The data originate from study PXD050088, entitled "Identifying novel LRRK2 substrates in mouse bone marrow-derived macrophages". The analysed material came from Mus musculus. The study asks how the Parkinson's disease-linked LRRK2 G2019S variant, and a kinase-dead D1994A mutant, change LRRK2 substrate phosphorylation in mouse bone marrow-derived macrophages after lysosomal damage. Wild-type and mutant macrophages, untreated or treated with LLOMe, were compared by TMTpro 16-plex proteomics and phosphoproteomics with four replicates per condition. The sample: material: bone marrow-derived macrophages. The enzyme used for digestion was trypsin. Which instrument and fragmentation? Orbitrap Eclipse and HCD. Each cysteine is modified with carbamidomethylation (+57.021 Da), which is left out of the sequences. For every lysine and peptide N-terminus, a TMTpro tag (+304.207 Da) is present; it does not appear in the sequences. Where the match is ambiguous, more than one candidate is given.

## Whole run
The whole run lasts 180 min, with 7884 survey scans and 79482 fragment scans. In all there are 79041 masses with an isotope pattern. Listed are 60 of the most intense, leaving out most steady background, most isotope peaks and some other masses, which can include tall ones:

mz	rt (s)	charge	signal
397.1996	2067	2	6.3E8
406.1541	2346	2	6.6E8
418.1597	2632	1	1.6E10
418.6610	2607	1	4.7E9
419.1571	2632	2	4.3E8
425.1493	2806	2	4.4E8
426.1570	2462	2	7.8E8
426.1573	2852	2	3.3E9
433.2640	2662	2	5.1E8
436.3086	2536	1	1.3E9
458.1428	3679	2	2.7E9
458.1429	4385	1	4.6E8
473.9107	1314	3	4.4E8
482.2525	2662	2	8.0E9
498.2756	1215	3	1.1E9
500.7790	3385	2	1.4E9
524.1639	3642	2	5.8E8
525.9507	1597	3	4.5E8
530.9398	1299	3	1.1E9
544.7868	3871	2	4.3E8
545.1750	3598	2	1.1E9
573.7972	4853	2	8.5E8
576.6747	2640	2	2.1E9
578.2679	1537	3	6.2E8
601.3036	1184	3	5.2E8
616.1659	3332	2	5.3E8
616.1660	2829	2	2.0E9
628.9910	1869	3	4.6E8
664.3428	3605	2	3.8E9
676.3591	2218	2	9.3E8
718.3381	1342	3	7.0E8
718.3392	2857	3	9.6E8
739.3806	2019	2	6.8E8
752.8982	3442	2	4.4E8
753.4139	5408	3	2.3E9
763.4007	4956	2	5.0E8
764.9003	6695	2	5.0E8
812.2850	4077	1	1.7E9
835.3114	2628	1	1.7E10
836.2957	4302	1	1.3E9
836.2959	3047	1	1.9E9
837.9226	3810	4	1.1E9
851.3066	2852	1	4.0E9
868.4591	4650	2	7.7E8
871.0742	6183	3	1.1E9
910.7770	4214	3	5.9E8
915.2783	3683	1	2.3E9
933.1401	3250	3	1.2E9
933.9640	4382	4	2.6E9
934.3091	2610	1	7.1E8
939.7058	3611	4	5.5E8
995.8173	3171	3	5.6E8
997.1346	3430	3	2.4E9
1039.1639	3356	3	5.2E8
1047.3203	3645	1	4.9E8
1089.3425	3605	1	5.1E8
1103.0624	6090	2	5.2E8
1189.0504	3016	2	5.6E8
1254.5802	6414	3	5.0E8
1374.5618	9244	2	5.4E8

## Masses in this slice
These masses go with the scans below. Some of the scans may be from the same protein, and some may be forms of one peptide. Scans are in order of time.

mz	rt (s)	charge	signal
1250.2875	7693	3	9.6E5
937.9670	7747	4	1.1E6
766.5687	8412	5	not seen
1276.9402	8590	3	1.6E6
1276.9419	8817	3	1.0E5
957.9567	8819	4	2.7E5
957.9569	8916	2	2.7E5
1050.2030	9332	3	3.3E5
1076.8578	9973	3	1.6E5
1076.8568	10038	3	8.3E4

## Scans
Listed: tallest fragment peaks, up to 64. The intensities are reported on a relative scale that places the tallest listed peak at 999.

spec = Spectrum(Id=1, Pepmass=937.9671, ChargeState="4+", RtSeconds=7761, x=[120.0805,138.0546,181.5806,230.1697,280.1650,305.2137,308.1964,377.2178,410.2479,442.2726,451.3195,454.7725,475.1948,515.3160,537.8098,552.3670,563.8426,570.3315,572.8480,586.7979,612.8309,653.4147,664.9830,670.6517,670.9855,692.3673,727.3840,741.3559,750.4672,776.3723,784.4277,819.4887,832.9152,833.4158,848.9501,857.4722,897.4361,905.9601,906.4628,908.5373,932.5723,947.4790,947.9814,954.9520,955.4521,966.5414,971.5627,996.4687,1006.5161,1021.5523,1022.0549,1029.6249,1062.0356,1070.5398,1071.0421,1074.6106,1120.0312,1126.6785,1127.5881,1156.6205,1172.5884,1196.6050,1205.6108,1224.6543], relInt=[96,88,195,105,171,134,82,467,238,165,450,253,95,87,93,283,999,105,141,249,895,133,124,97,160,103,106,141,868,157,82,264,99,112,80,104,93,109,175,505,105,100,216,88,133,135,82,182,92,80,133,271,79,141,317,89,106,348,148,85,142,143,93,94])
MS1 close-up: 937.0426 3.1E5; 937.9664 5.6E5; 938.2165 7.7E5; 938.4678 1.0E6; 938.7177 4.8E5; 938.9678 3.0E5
Peptide call: HQVRT[Phospho]PS[Phospho]PLALEDTVELSSPPLS[Phospho]PTTK [high, 85%]
Peak assignments: 305.2137 -> cleaved tag, 308.1964 -> PPL internal, 410.2479 -> y5-H3PO4²⁺, 442.2726 -> b1, 451.3195 -> y1, 454.7725 -> b5-H3PO4²⁺, 475.1948 -> PS[Phospho]PL internal, 515.3160 -> y7-H3PO4²⁺, 552.3670 -> y2, 563.8426 -> y8-H3PO4²⁺, 570.3315 -> b2, 586.7979 -> b7-H3PO4²⁺, 612.8309 -> y8²⁺, 653.4147 -> y3, 670.6517 -> b14³⁺, 670.9855 -> b14³⁺ isotope, 727.3840 -> b10-H3PO4²⁺, 750.4672 -> y4, 776.3723 -> b10²⁺, 819.4887 -> y5-H3PO4, 832.9152 -> b11²⁺, 833.4158 -> b11²⁺ isotope, 897.4361 -> b12²⁺, 905.9601 -> b13-H3PO4²⁺, 906.4628 -> b13-H3PO4²⁺ isotope, 908.5373 -> b5-H3PO4, 932.5723 -> y6-H3PO4, 954.9520 -> b13²⁺, 955.4521 -> b13²⁺ isotope, 996.4687 -> b14-H2O²⁺, 1006.5161 -> b5, 1029.6249 -> y7-H3PO4, 1070.5398 -> b16-H3PO4²⁺, 1071.0421 -> b16-H3PO4²⁺ isotope, 1126.6785 -> y8-H3PO4, 1172.5884 -> b7-H3PO4, 1224.6543 -> y8

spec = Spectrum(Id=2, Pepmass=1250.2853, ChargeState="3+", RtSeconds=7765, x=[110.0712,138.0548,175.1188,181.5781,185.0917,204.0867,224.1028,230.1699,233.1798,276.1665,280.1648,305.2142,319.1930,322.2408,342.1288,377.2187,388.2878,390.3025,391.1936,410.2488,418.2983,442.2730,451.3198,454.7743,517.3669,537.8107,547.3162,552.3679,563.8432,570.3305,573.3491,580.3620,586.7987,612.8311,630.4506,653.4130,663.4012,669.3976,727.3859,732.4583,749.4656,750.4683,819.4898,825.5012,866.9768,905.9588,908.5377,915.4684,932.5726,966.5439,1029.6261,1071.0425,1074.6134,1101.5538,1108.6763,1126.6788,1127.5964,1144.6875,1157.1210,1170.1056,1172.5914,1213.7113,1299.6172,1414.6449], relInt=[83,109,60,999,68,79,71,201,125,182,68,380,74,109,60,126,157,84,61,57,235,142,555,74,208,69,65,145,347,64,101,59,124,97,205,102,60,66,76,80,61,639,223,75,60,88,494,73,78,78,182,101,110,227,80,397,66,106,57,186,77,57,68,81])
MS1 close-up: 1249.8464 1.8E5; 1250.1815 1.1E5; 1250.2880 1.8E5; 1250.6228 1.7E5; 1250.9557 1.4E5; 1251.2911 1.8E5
The same neutral mass as scan 1, at another charge and at about the same time. Shared peaks include scan 1's b1, b2, y1, y2, y3, y4 and y8²⁺.
Peptide call: HQVRT[Phospho]PS[Phospho]PLALEDTVELSSPPLS[Phospho]PTTK [very high, 99%]
Peak assignments: 110.0712 -> imm. H, 185.0917 -> SP internal, 305.2142 -> cleaved tag, 410.2488 -> y5-H3PO4²⁺, 442.2730 -> b1, 451.3198 -> y1, 454.7743 -> b5-H3PO4²⁺, 552.3679 -> y2, 563.8432 -> y8-H3PO4²⁺, 570.3305 -> b2, 586.7987 -> b7-H3PO4²⁺, 612.8311 -> y8²⁺, 653.4130 -> y3, 669.3976 -> b3, 727.3859 -> b10-H3PO4²⁺, 732.4583 -> y4-H2O, 750.4683 -> y4, 819.4898 -> y5-H3PO4, 825.5012 -> b4, 905.9588 -> b13-H3PO4²⁺, 908.5377 -> b5-H3PO4, 932.5726 -> y6-H3PO4, 1029.6261 -> y7-H3PO4, 1126.6788 -> y8-H3PO4, 1127.5964 -> y7, 1172.5914 -> b7-H3PO4, 1213.7113 -> y9-H3PO4

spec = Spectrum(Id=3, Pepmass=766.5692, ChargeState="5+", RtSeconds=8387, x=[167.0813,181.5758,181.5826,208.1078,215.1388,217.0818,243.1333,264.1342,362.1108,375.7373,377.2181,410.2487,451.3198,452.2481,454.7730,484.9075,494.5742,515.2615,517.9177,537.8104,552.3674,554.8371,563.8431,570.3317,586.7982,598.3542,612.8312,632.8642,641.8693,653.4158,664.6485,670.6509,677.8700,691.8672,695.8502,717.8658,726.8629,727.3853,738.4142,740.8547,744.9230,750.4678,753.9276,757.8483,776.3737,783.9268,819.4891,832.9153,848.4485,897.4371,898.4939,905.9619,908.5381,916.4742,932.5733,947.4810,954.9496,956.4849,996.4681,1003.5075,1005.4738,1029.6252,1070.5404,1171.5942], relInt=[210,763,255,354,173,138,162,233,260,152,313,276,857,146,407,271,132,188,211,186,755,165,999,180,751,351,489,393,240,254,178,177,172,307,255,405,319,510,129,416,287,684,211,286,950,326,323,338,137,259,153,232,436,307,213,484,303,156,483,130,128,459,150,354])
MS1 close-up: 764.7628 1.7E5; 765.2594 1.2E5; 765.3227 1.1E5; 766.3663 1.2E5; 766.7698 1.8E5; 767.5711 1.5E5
Relative to scan 1, this peptide measures about 79.97 Da heavier. The peaks in common include scan 1's b12²⁺, b13²⁺, b14³⁺, y1, y2, y3, y4 and y8²⁺.
Peptide call: HQVRT[Phospho]PS[Phospho]PLALEDTVELSS[Phospho]PPLS[Phospho]PTTK [high, 85%]; else HQVRT[Phospho]PS[Phospho]PLALEDTVELS[Phospho]SPPLS[Phospho]PTTK [very low, 15%]
The fragments leave the site open.
Peak assignments (top candidate): 215.1388 -> LE-CO internal, 217.0818 -> DT internal, 243.1333 -> LE internal, 362.1108 -> PS[Phospho]P internal, 375.7373 -> y4²⁺, 410.2487 -> y5-H3PO4²⁺, 451.3198 -> y1, 454.7730 -> b5-H3PO4²⁺, 517.9177 -> b10³⁺, 552.3674 -> y2, 563.8431 -> y8-H3PO4²⁺, 570.3317 -> b2, 586.7982 -> b7-H3PO4²⁺, 612.8312 -> y8²⁺, 653.4158 -> y3, 670.6509 -> b14³⁺, 691.8672 -> b9-H3PO4²⁺, 727.3853 -> b10-H3PO4²⁺, 740.8547 -> b9²⁺, 750.4678 -> y4, 776.3737 -> b10²⁺, 783.9268 -> b11-H3PO4²⁺, 819.4891 -> y5-H3PO4, 832.9153 -> b11²⁺, 848.4485 -> b12-H3PO4²⁺, 897.4371 -> b12²⁺, 905.9619 -> b13-H3PO4²⁺, 908.5381 -> b5-H3PO4, 932.5733 -> y6-H3PO4, 954.9496 -> b13²⁺, 956.4849 -> b14-H3PO4²⁺, 996.4681 -> b14-H2O²⁺, 1005.4738 -> b14²⁺, 1029.6252 -> y7-H3PO4, 1070.5404 -> b16-H3PO4²⁺

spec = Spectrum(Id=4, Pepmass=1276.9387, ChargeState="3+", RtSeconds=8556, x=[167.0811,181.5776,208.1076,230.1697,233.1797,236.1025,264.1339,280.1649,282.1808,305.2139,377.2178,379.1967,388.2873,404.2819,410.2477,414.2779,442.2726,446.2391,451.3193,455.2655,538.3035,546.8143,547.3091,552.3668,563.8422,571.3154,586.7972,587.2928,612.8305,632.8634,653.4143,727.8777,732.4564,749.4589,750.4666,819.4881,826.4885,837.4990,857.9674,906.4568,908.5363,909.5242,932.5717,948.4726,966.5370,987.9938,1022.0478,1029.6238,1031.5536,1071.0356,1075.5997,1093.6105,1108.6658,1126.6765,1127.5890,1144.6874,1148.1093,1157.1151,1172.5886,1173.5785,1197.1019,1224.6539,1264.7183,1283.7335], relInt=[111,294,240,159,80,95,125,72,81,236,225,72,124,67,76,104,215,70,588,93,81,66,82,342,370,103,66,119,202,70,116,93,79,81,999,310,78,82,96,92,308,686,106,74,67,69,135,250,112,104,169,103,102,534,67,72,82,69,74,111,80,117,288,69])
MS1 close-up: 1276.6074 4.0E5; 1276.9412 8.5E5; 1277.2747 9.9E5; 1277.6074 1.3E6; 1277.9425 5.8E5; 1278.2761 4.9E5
Peptide call: unassigned

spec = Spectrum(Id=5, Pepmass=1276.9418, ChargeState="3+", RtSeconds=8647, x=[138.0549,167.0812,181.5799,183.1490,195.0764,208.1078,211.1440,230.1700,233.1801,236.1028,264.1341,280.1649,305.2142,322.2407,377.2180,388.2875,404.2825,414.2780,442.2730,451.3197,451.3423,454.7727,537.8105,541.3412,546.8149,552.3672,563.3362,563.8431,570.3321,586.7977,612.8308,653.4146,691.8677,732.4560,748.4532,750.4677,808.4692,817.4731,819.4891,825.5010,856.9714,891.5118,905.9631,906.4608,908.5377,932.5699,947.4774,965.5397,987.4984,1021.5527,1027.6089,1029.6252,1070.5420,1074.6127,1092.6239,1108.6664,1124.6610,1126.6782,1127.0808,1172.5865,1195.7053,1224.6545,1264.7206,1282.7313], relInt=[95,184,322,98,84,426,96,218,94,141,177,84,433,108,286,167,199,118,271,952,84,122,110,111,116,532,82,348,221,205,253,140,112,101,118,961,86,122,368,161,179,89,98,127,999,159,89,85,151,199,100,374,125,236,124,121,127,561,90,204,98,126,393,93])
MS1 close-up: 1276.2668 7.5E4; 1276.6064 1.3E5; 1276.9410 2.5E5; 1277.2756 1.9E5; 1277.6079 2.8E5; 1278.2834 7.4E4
The same neutral mass as scan 3, in a different charge state, but 4 min later. The peaks in common include that scan's b2, y1, y2, y3, y4 and y8²⁺.
Peptide call: HQVRT[Phospho]PS[Phospho]PLALEDTVELSS[Phospho]PPLS[Phospho]PTTK [high, 95%]
Peak assignments: 183.1490 -> PL-CO internal, 211.1440 -> PL internal, 305.2142 -> cleaved tag, 414.2780 -> a1, 442.2730 -> b1, 451.3197 -> y1, 454.7727 -> b5-H3PO4²⁺, 552.3672 -> y2, 563.8431 -> y8-H3PO4²⁺, 570.3321 -> b2, 586.7977 -> b7-H3PO4²⁺, 612.8308 -> y8²⁺, 653.4146 -> y3, 691.8677 -> b9-H3PO4²⁺, 732.4560 -> y4-H2O, 750.4677 -> y4, 808.4692 -> b4-NH3, 819.4891 -> y5-H3PO4, 825.5010 -> b4, 905.9631 -> b13-H3PO4²⁺, 906.4608 -> b13-H3PO4²⁺ isotope, 908.5377 -> b5-H3PO4, 932.5699 -> y6-H3PO4, 1029.6252 -> y7-H3PO4, 1070.5420 -> b16-H3PO4²⁺, 1126.6782 -> y8-H3PO4, 1127.0808 -> b17-H3PO4²⁺, 1172.5865 -> b7-H3PO4, 1224.6545 -> y8

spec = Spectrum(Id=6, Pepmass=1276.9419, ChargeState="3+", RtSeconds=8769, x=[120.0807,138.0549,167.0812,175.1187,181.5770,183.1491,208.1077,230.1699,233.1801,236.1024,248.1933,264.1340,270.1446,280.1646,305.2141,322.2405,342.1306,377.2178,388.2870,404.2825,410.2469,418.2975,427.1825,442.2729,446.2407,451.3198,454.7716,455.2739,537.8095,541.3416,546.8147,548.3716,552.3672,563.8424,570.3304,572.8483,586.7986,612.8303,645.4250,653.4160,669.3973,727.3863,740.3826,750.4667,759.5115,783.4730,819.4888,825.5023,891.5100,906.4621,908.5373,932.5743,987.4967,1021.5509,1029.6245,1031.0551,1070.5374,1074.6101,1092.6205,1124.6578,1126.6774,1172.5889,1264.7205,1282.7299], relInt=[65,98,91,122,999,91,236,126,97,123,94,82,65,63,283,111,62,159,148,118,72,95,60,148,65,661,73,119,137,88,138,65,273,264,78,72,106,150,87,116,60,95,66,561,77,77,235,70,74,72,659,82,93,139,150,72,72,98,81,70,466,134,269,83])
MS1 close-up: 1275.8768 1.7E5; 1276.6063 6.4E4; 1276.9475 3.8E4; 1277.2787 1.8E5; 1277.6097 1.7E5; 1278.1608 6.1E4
Same precursor as scan 5, but 2 min later. Recurring here: scan 5's b1, b2, b4, y1, y2, y3, y4 and y8²⁺.
Peptide call: HQVRT[Phospho]PS[Phospho]PLALEDTVELSS[Phospho]PPLS[Phospho]PTTK [high, 90%]; else HQVRT[Phospho]PS[Phospho]PLALEDTVELS[Phospho]SPPLS[Phospho]PTTK [very low, 5%]
The fragments leave the site open.
Peak assignments (top candidate): 305.2141 -> cleaved tag, 410.2469 -> y5-H3PO4²⁺, 442.2729 -> b1, 451.3198 -> y1, 454.7716 -> b5-H3PO4²⁺, 552.3672 -> y2, 563.8424 -> y8-H3PO4²⁺, 570.3304 -> b2, 586.7986 -> b7-H3PO4²⁺, 612.8303 -> y8²⁺, 653.4160 -> y3, 669.3973 -> b3, 727.3863 -> b10-H3PO4²⁺, 750.4667 -> y4, 819.4888 -> y5-H3PO4, 825.5023 -> b4, 908.5373 -> b5-H3PO4, 932.5743 -> y6-H3PO4, 1029.6245 -> y7-H3PO4, 1070.5374 -> b16-H3PO4²⁺, 1126.6774 -> y8-H3PO4, 1172.5889 -> b7-H3PO4

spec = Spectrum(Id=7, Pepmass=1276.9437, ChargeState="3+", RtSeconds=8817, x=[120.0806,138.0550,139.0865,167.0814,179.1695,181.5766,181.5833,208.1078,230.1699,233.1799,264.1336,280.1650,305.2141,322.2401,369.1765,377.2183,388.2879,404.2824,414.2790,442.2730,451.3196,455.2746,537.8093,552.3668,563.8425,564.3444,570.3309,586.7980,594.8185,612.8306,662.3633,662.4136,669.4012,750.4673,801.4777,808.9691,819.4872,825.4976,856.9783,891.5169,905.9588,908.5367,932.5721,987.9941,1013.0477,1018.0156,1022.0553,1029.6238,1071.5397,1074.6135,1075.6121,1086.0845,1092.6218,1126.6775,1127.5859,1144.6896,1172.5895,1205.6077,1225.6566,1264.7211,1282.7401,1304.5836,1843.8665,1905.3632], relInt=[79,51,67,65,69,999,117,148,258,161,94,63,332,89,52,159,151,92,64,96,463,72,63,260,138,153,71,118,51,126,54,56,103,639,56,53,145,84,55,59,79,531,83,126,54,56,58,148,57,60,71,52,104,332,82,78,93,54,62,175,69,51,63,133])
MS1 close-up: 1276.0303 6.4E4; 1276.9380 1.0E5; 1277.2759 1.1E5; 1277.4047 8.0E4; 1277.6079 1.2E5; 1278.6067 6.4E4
Same neutral mass as scan 3, at another charge, but 7 min later. Recurring here: that scan's b2, y1, y2, y4 and y8²⁺.
Peptide call: HQVRT[Phospho]PS[Phospho]PLALEDTVELSS[Phospho]PPLS[Phospho]PTTK [high, 85%]; else HQVRT[Phospho]PS[Phospho]PLALEDTVELS[Phospho]SPPLS[Phospho]PTTK [very low, 10%]; else HQVRT[Phospho]PS[Phospho]PLALEDT[Phospho]VELSSPPLS[Phospho]PTTK [very low, 5%]
The fragments leave the site open.
Peak assignments (top candidate): 305.2141 -> cleaved tag, 414.2790 -> a1, 442.2730 -> b1, 451.3196 -> y1, 552.3668 -> y2, 563.8425 -> y8-H3PO4²⁺, 564.3444 -> y8-H3PO4²⁺ isotope, 570.3309 -> b2, 586.7980 -> b7-H3PO4²⁺, 612.8306 -> y8²⁺, 669.4012 -> b3, 750.4673 -> y4, 819.4872 -> y5-H3PO4, 825.4976 -> b4, 905.9588 -> b13-H3PO4²⁺, 908.5367 -> b5-H3PO4, 932.5721 -> y6-H3PO4, 1029.6238 -> y7-H3PO4, 1126.6775 -> y8-H3PO4, 1172.5895 -> b7-H3PO4

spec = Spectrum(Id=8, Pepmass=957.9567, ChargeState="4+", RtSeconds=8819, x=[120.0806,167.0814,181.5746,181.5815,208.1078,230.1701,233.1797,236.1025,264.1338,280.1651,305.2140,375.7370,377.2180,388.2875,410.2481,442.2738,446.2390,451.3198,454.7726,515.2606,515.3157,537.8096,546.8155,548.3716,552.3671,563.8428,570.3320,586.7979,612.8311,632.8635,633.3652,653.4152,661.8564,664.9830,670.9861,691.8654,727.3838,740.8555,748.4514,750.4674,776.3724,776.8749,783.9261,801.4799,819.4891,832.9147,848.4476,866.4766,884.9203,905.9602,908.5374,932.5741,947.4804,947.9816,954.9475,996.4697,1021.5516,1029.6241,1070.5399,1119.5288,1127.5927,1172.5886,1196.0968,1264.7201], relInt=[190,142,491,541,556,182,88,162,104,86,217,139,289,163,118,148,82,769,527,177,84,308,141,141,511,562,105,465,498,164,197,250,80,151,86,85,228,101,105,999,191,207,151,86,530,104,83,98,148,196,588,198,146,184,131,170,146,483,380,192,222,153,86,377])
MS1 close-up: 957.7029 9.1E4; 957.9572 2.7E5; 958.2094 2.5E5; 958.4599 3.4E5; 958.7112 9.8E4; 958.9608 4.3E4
The same neutral mass as scan 5, at another charge, but 3 min later. Shared peaks include scan 5's b1, b2, y1, y2, y3, y4 and y8²⁺.
Peptide call: HQVRT[Phospho]PS[Phospho]PLALEDTVELSS[Phospho]PPLS[Phospho]PTTK [high, 90%]; else HQVRT[Phospho]PS[Phospho]PLALEDTVELS[Phospho]SPPLS[Phospho]PTTK [very low, 10%]
The fragments leave the site open.
Peak assignments (top candidate): 305.2140 -> cleaved tag, 375.7370 -> y4²⁺, 410.2481 -> y5-H3PO4²⁺, 442.2738 -> b1, 451.3198 -> y1, 454.7726 -> b5-H3PO4²⁺, 515.3157 -> y7-H3PO4²⁺, 552.3671 -> y2, 563.8428 -> y8-H3PO4²⁺, 570.3320 -> b2, 586.7979 -> b7-H3PO4²⁺, 612.8311 -> y8²⁺, 653.4152 -> y3, 691.8654 -> b9-H3PO4²⁺, 727.3838 -> b10-H3PO4²⁺, 740.8555 -> b9²⁺, 750.4674 -> y4, 776.3724 -> b10²⁺, 776.8749 -> b10²⁺ isotope, 783.9261 -> b11-H3PO4²⁺, 819.4891 -> y5-H3PO4, 832.9147 -> b11²⁺, 848.4476 -> b12-H3PO4²⁺, 905.9602 -> b13-H3PO4²⁺, 908.5374 -> b5-H3PO4, 932.5741 -> y6-H3PO4, 954.9475 -> b13²⁺, 996.4697 -> b14-H2O²⁺, 1029.6241 -> y7-H3PO4, 1070.5399 -> b16-H3PO4²⁺, 1119.5288 -> b16²⁺, 1127.5927 -> y7, 1172.5886 -> b7-H3PO4

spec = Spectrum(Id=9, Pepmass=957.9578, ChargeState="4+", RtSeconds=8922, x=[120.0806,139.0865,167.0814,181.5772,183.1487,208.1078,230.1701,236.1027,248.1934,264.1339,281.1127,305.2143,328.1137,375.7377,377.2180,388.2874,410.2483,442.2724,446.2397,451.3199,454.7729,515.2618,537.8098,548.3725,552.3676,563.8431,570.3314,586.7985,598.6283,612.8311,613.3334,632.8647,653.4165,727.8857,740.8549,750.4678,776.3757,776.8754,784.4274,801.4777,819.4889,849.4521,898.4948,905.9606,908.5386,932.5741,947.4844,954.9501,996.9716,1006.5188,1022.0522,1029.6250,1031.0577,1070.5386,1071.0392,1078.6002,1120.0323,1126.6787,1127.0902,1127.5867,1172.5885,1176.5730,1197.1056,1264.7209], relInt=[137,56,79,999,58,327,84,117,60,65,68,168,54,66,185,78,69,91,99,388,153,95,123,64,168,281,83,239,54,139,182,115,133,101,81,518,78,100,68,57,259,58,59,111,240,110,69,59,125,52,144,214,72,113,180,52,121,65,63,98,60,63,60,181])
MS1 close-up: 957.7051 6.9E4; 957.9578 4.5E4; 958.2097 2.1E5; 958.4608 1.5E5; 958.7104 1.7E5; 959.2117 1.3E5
The same neutral mass as scan 5, in a different charge state, but 5 min later. The peaks in common include that scan's b1, b2, y1, y2, y3, y4 and y8²⁺.
Peptide call: HQVRT[Phospho]PS[Phospho]PLALEDTVELSS[Phospho]PPLS[Phospho]PTTK [high, 85%]; else HQVRT[Phospho]PS[Phospho]PLALEDTVELS[Phospho]SPPLS[Phospho]PTTK [very low, 10%]
The fragments leave the site open.
Peak assignments (top candidate): 305.2143 -> cleaved tag, 375.7377 -> y4²⁺, 410.2483 -> y5-H3PO4²⁺, 442.2724 -> b1, 451.3199 -> y1, 454.7729 -> b5-H3PO4²⁺, 552.3676 -> y2, 563.8431 -> y8-H3PO4²⁺, 570.3314 -> b2, 586.7985 -> b7-H3PO4²⁺, 598.6283 -> b12³⁺, 612.8311 -> y8²⁺, 613.3334 -> y8²⁺ isotope, 653.4165 -> y3, 740.8549 -> b9²⁺, 750.4678 -> y4, 776.3757 -> b10²⁺, 776.8754 -> b10²⁺ isotope, 819.4889 -> y5-H3PO4, 905.9606 -> b13-H3PO4²⁺, 908.5386 -> b5-H3PO4, 932.5741 -> y6-H3PO4, 954.9501 -> b13²⁺, 1006.5188 -> b5, 1029.6250 -> y7-H3PO4, 1070.5386 -> b16-H3PO4²⁺, 1071.0392 -> b16-H3PO4²⁺ isotope, 1126.6787 -> y8-H3PO4, 1127.0902 -> b17-H3PO4²⁺, 1127.5867 -> b17-H3PO4²⁺ isotope, 1172.5885 -> b7-H3PO4

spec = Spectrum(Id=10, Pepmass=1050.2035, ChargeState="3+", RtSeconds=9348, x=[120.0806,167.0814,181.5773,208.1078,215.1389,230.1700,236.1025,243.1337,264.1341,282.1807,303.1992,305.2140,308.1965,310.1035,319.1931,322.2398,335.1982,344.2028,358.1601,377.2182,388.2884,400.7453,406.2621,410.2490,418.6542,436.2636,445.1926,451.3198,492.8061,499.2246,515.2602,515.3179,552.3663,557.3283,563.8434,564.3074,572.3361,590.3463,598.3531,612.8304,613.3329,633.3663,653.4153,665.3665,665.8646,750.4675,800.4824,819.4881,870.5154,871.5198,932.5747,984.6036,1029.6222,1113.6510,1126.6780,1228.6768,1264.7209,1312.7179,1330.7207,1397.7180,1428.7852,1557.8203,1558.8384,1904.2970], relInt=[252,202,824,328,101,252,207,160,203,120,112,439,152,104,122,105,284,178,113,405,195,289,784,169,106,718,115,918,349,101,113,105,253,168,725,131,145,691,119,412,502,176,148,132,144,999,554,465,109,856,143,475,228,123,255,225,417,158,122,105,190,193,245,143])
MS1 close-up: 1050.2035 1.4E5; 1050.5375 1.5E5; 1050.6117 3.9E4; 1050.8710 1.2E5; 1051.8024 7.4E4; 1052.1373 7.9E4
Compared with scan 2, the neutral mass is about 600.25 Da lighter. Recurring here: that scan's y1, y2, y3, y4 and y8²⁺.
Peptide call: TPSPLALEDTVELSS[Phospho]PPLS[Phospho]PTTK [moderate, 75%]; else TPSPLALEDTVELS[Phospho]SPPLS[Phospho]PTTK [very low, 25%]
The fragments leave the site open.
Peak assignments (top candidate): 215.1389 -> LE-CO internal, 243.1337 -> LE internal, 282.1807 -> PLA internal, 305.2140 -> cleaved tag, 308.1965 -> PPL internal, 358.1601 -> LED internal, 406.2621 -> b1, 410.2490 -> y5-H3PO4²⁺, 445.1926 -> EDTV internal, 451.3198 -> y1, 515.3179 -> y7-H3PO4²⁺, 552.3663 -> y2, 563.8434 -> y8-H3PO4²⁺, 564.3074 -> y7²⁺, 572.3361 -> b3-H2O, 590.3463 -> b3, 612.8304 -> y8²⁺, 613.3329 -> y8²⁺ isotope, 653.4153 -> y3, 750.4675 -> y4, 800.4824 -> b5, 819.4881 -> y5-H3PO4, 871.5198 -> b6, 932.5747 -> y6-H3PO4, 984.6036 -> b7, 1029.6222 -> y7-H3PO4, 1113.6510 -> b8, 1126.6780 -> y8-H3PO4, 1228.6768 -> b9, 1428.7852 -> b11, 1557.8203 -> b12

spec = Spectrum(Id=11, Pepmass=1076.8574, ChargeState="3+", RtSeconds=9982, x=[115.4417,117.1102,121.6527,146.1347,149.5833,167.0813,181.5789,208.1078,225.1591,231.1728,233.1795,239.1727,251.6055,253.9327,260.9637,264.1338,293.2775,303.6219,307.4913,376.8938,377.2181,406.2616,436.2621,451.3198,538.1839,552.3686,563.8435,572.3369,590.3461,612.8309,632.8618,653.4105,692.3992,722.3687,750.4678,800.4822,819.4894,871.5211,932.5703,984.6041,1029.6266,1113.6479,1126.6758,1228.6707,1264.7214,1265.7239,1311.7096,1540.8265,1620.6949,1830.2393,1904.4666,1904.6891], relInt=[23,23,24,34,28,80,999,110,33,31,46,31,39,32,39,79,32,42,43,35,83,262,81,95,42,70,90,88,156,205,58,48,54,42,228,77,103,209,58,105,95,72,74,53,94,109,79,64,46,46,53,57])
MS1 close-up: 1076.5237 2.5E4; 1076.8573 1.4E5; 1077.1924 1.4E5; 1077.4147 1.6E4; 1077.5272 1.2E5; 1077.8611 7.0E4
Against scan 2, the neutral mass is about 520.28 Da lighter. The peaks in common include that scan's y1, y2, y3, y4 and y8²⁺.
Peptide call: TPSPLALEDT[Phospho]VELSS[Phospho]PPLS[Phospho]PTTK [low, 50%]; else TPSPLALEDTVELS[Phospho]S[Phospho]PPLS[Phospho]PTTK [very low, 35%]; else TPSPLALEDT[Phospho]VELS[Phospho]SPPLS[Phospho]PTTK [very low, 10%]
The fragments leave the site open.
Peak assignments (top candidate): 406.2616 -> b1, 451.3198 -> y1, 552.3686 -> y2, 563.8435 -> y8-H3PO4²⁺, 572.3369 -> b3-H2O, 590.3461 -> b3, 612.8309 -> y8²⁺, 653.4105 -> y3, 750.4678 -> y4, 800.4822 -> b5, 819.4894 -> y5-H3PO4, 871.5211 -> b6, 932.5703 -> y6-H3PO4, 984.6041 -> b7, 1029.6266 -> y7-H3PO4, 1113.6479 -> b8, 1126.6758 -> y8-H3PO4, 1228.6707 -> b9, 1311.7096 -> b10-H3PO4

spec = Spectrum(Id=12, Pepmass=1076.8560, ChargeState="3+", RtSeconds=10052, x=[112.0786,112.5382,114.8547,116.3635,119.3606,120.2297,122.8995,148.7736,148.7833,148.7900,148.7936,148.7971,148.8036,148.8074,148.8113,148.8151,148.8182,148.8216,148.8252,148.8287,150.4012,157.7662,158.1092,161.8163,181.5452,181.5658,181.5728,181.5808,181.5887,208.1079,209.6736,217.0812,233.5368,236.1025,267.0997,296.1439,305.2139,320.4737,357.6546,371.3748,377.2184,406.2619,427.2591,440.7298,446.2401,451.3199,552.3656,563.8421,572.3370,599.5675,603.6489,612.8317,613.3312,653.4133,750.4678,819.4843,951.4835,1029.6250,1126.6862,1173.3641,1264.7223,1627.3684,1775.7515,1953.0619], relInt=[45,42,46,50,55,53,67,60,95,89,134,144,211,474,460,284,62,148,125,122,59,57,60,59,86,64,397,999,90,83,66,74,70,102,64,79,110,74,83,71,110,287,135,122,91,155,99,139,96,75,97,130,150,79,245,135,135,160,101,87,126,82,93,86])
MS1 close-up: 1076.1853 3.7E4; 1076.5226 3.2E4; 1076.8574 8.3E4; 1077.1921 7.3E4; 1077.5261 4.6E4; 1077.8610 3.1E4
Relative to scan 2, this peptide measures about 520.29 Da lighter. Shared peaks include scan 2's y1, y2, y3, y4 and y8²⁺.
Peptide call: TPS[Phospho]PLALEDTVELSS[Phospho]PPLS[Phospho]PTTK [low, 60%]; else TPS[Phospho]PLALEDTVELS[Phospho]SPPLS[Phospho]PTTK [very low, 15%]; else TPS[Phospho]PLALEDT[Phospho]VELSSPPLS[Phospho]PTTK [very low, 10%]
The fragments leave the site open.
Peak assignments (top candidate): 305.2139 -> cleaved tag, 406.2619 -> b1, 451.3199 -> y1, 552.3656 -> y2, 563.8421 -> y8-H3PO4²⁺, 572.3370 -> b3-H3PO4, 612.8317 -> y8²⁺, 613.3312 -> y8²⁺ isotope, 653.4133 -> y3, 750.4678 -> y4, 819.4843 -> y5-H3PO4, 951.4835 -> b6, 1029.6250 -> y7-H3PO4, 1126.6862 -> y8-H3PO4

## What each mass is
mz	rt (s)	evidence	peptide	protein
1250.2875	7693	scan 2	HQVRT[Phospho]PS[Phospho]PLALEDTVELSSPPLS[Phospho]PTTK	Lsp1
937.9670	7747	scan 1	HQVRT[Phospho]PS[Phospho]PLALEDTVELSSPPLS[Phospho]PTTK	Lsp1
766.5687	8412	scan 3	HQVRT[Phospho]PS[Phospho]PLALEDTVELSS[Phospho]PPLS[Phospho]PTTK (site uncertain)	Lsp1
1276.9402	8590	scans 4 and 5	HQVRT[Phospho]PS[Phospho]PLALEDTVELSS[Phospho]PPLS[Phospho]PTTK	Lsp1
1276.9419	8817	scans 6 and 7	HQVRT[Phospho]PS[Phospho]PLALEDTVELSS[Phospho]PPLS[Phospho]PTTK (site uncertain)	Lsp1
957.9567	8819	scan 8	HQVRT[Phospho]PS[Phospho]PLALEDTVELSS[Phospho]PPLS[Phospho]PTTK (site uncertain)	Lsp1
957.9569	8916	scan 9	HQVRT[Phospho]PS[Phospho]PLALEDTVELSS[Phospho]PPLS[Phospho]PTTK (site uncertain)	Lsp1
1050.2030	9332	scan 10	TPSPLALEDTVELSS[Phospho]PPLS[Phospho]PTTK (site uncertain)	Lsp1
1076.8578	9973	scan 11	TPSPLALEDT[Phospho]VELSS[Phospho]PPLS[Phospho]PTTK (site uncertain)	Lsp1
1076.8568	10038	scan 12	TPS[Phospho]PLALEDTVELSS[Phospho]PPLS[Phospho]PTTK (site uncertain)	Lsp1

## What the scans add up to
- Scans 1, 2, 3, 5, 6, 7, 8, 9, 10, 11 and 12: 2 peptides of Lymphocyte-specific protein 1 (Lsp1, P19973). These scans cover residues 162-188 of its 330 residues.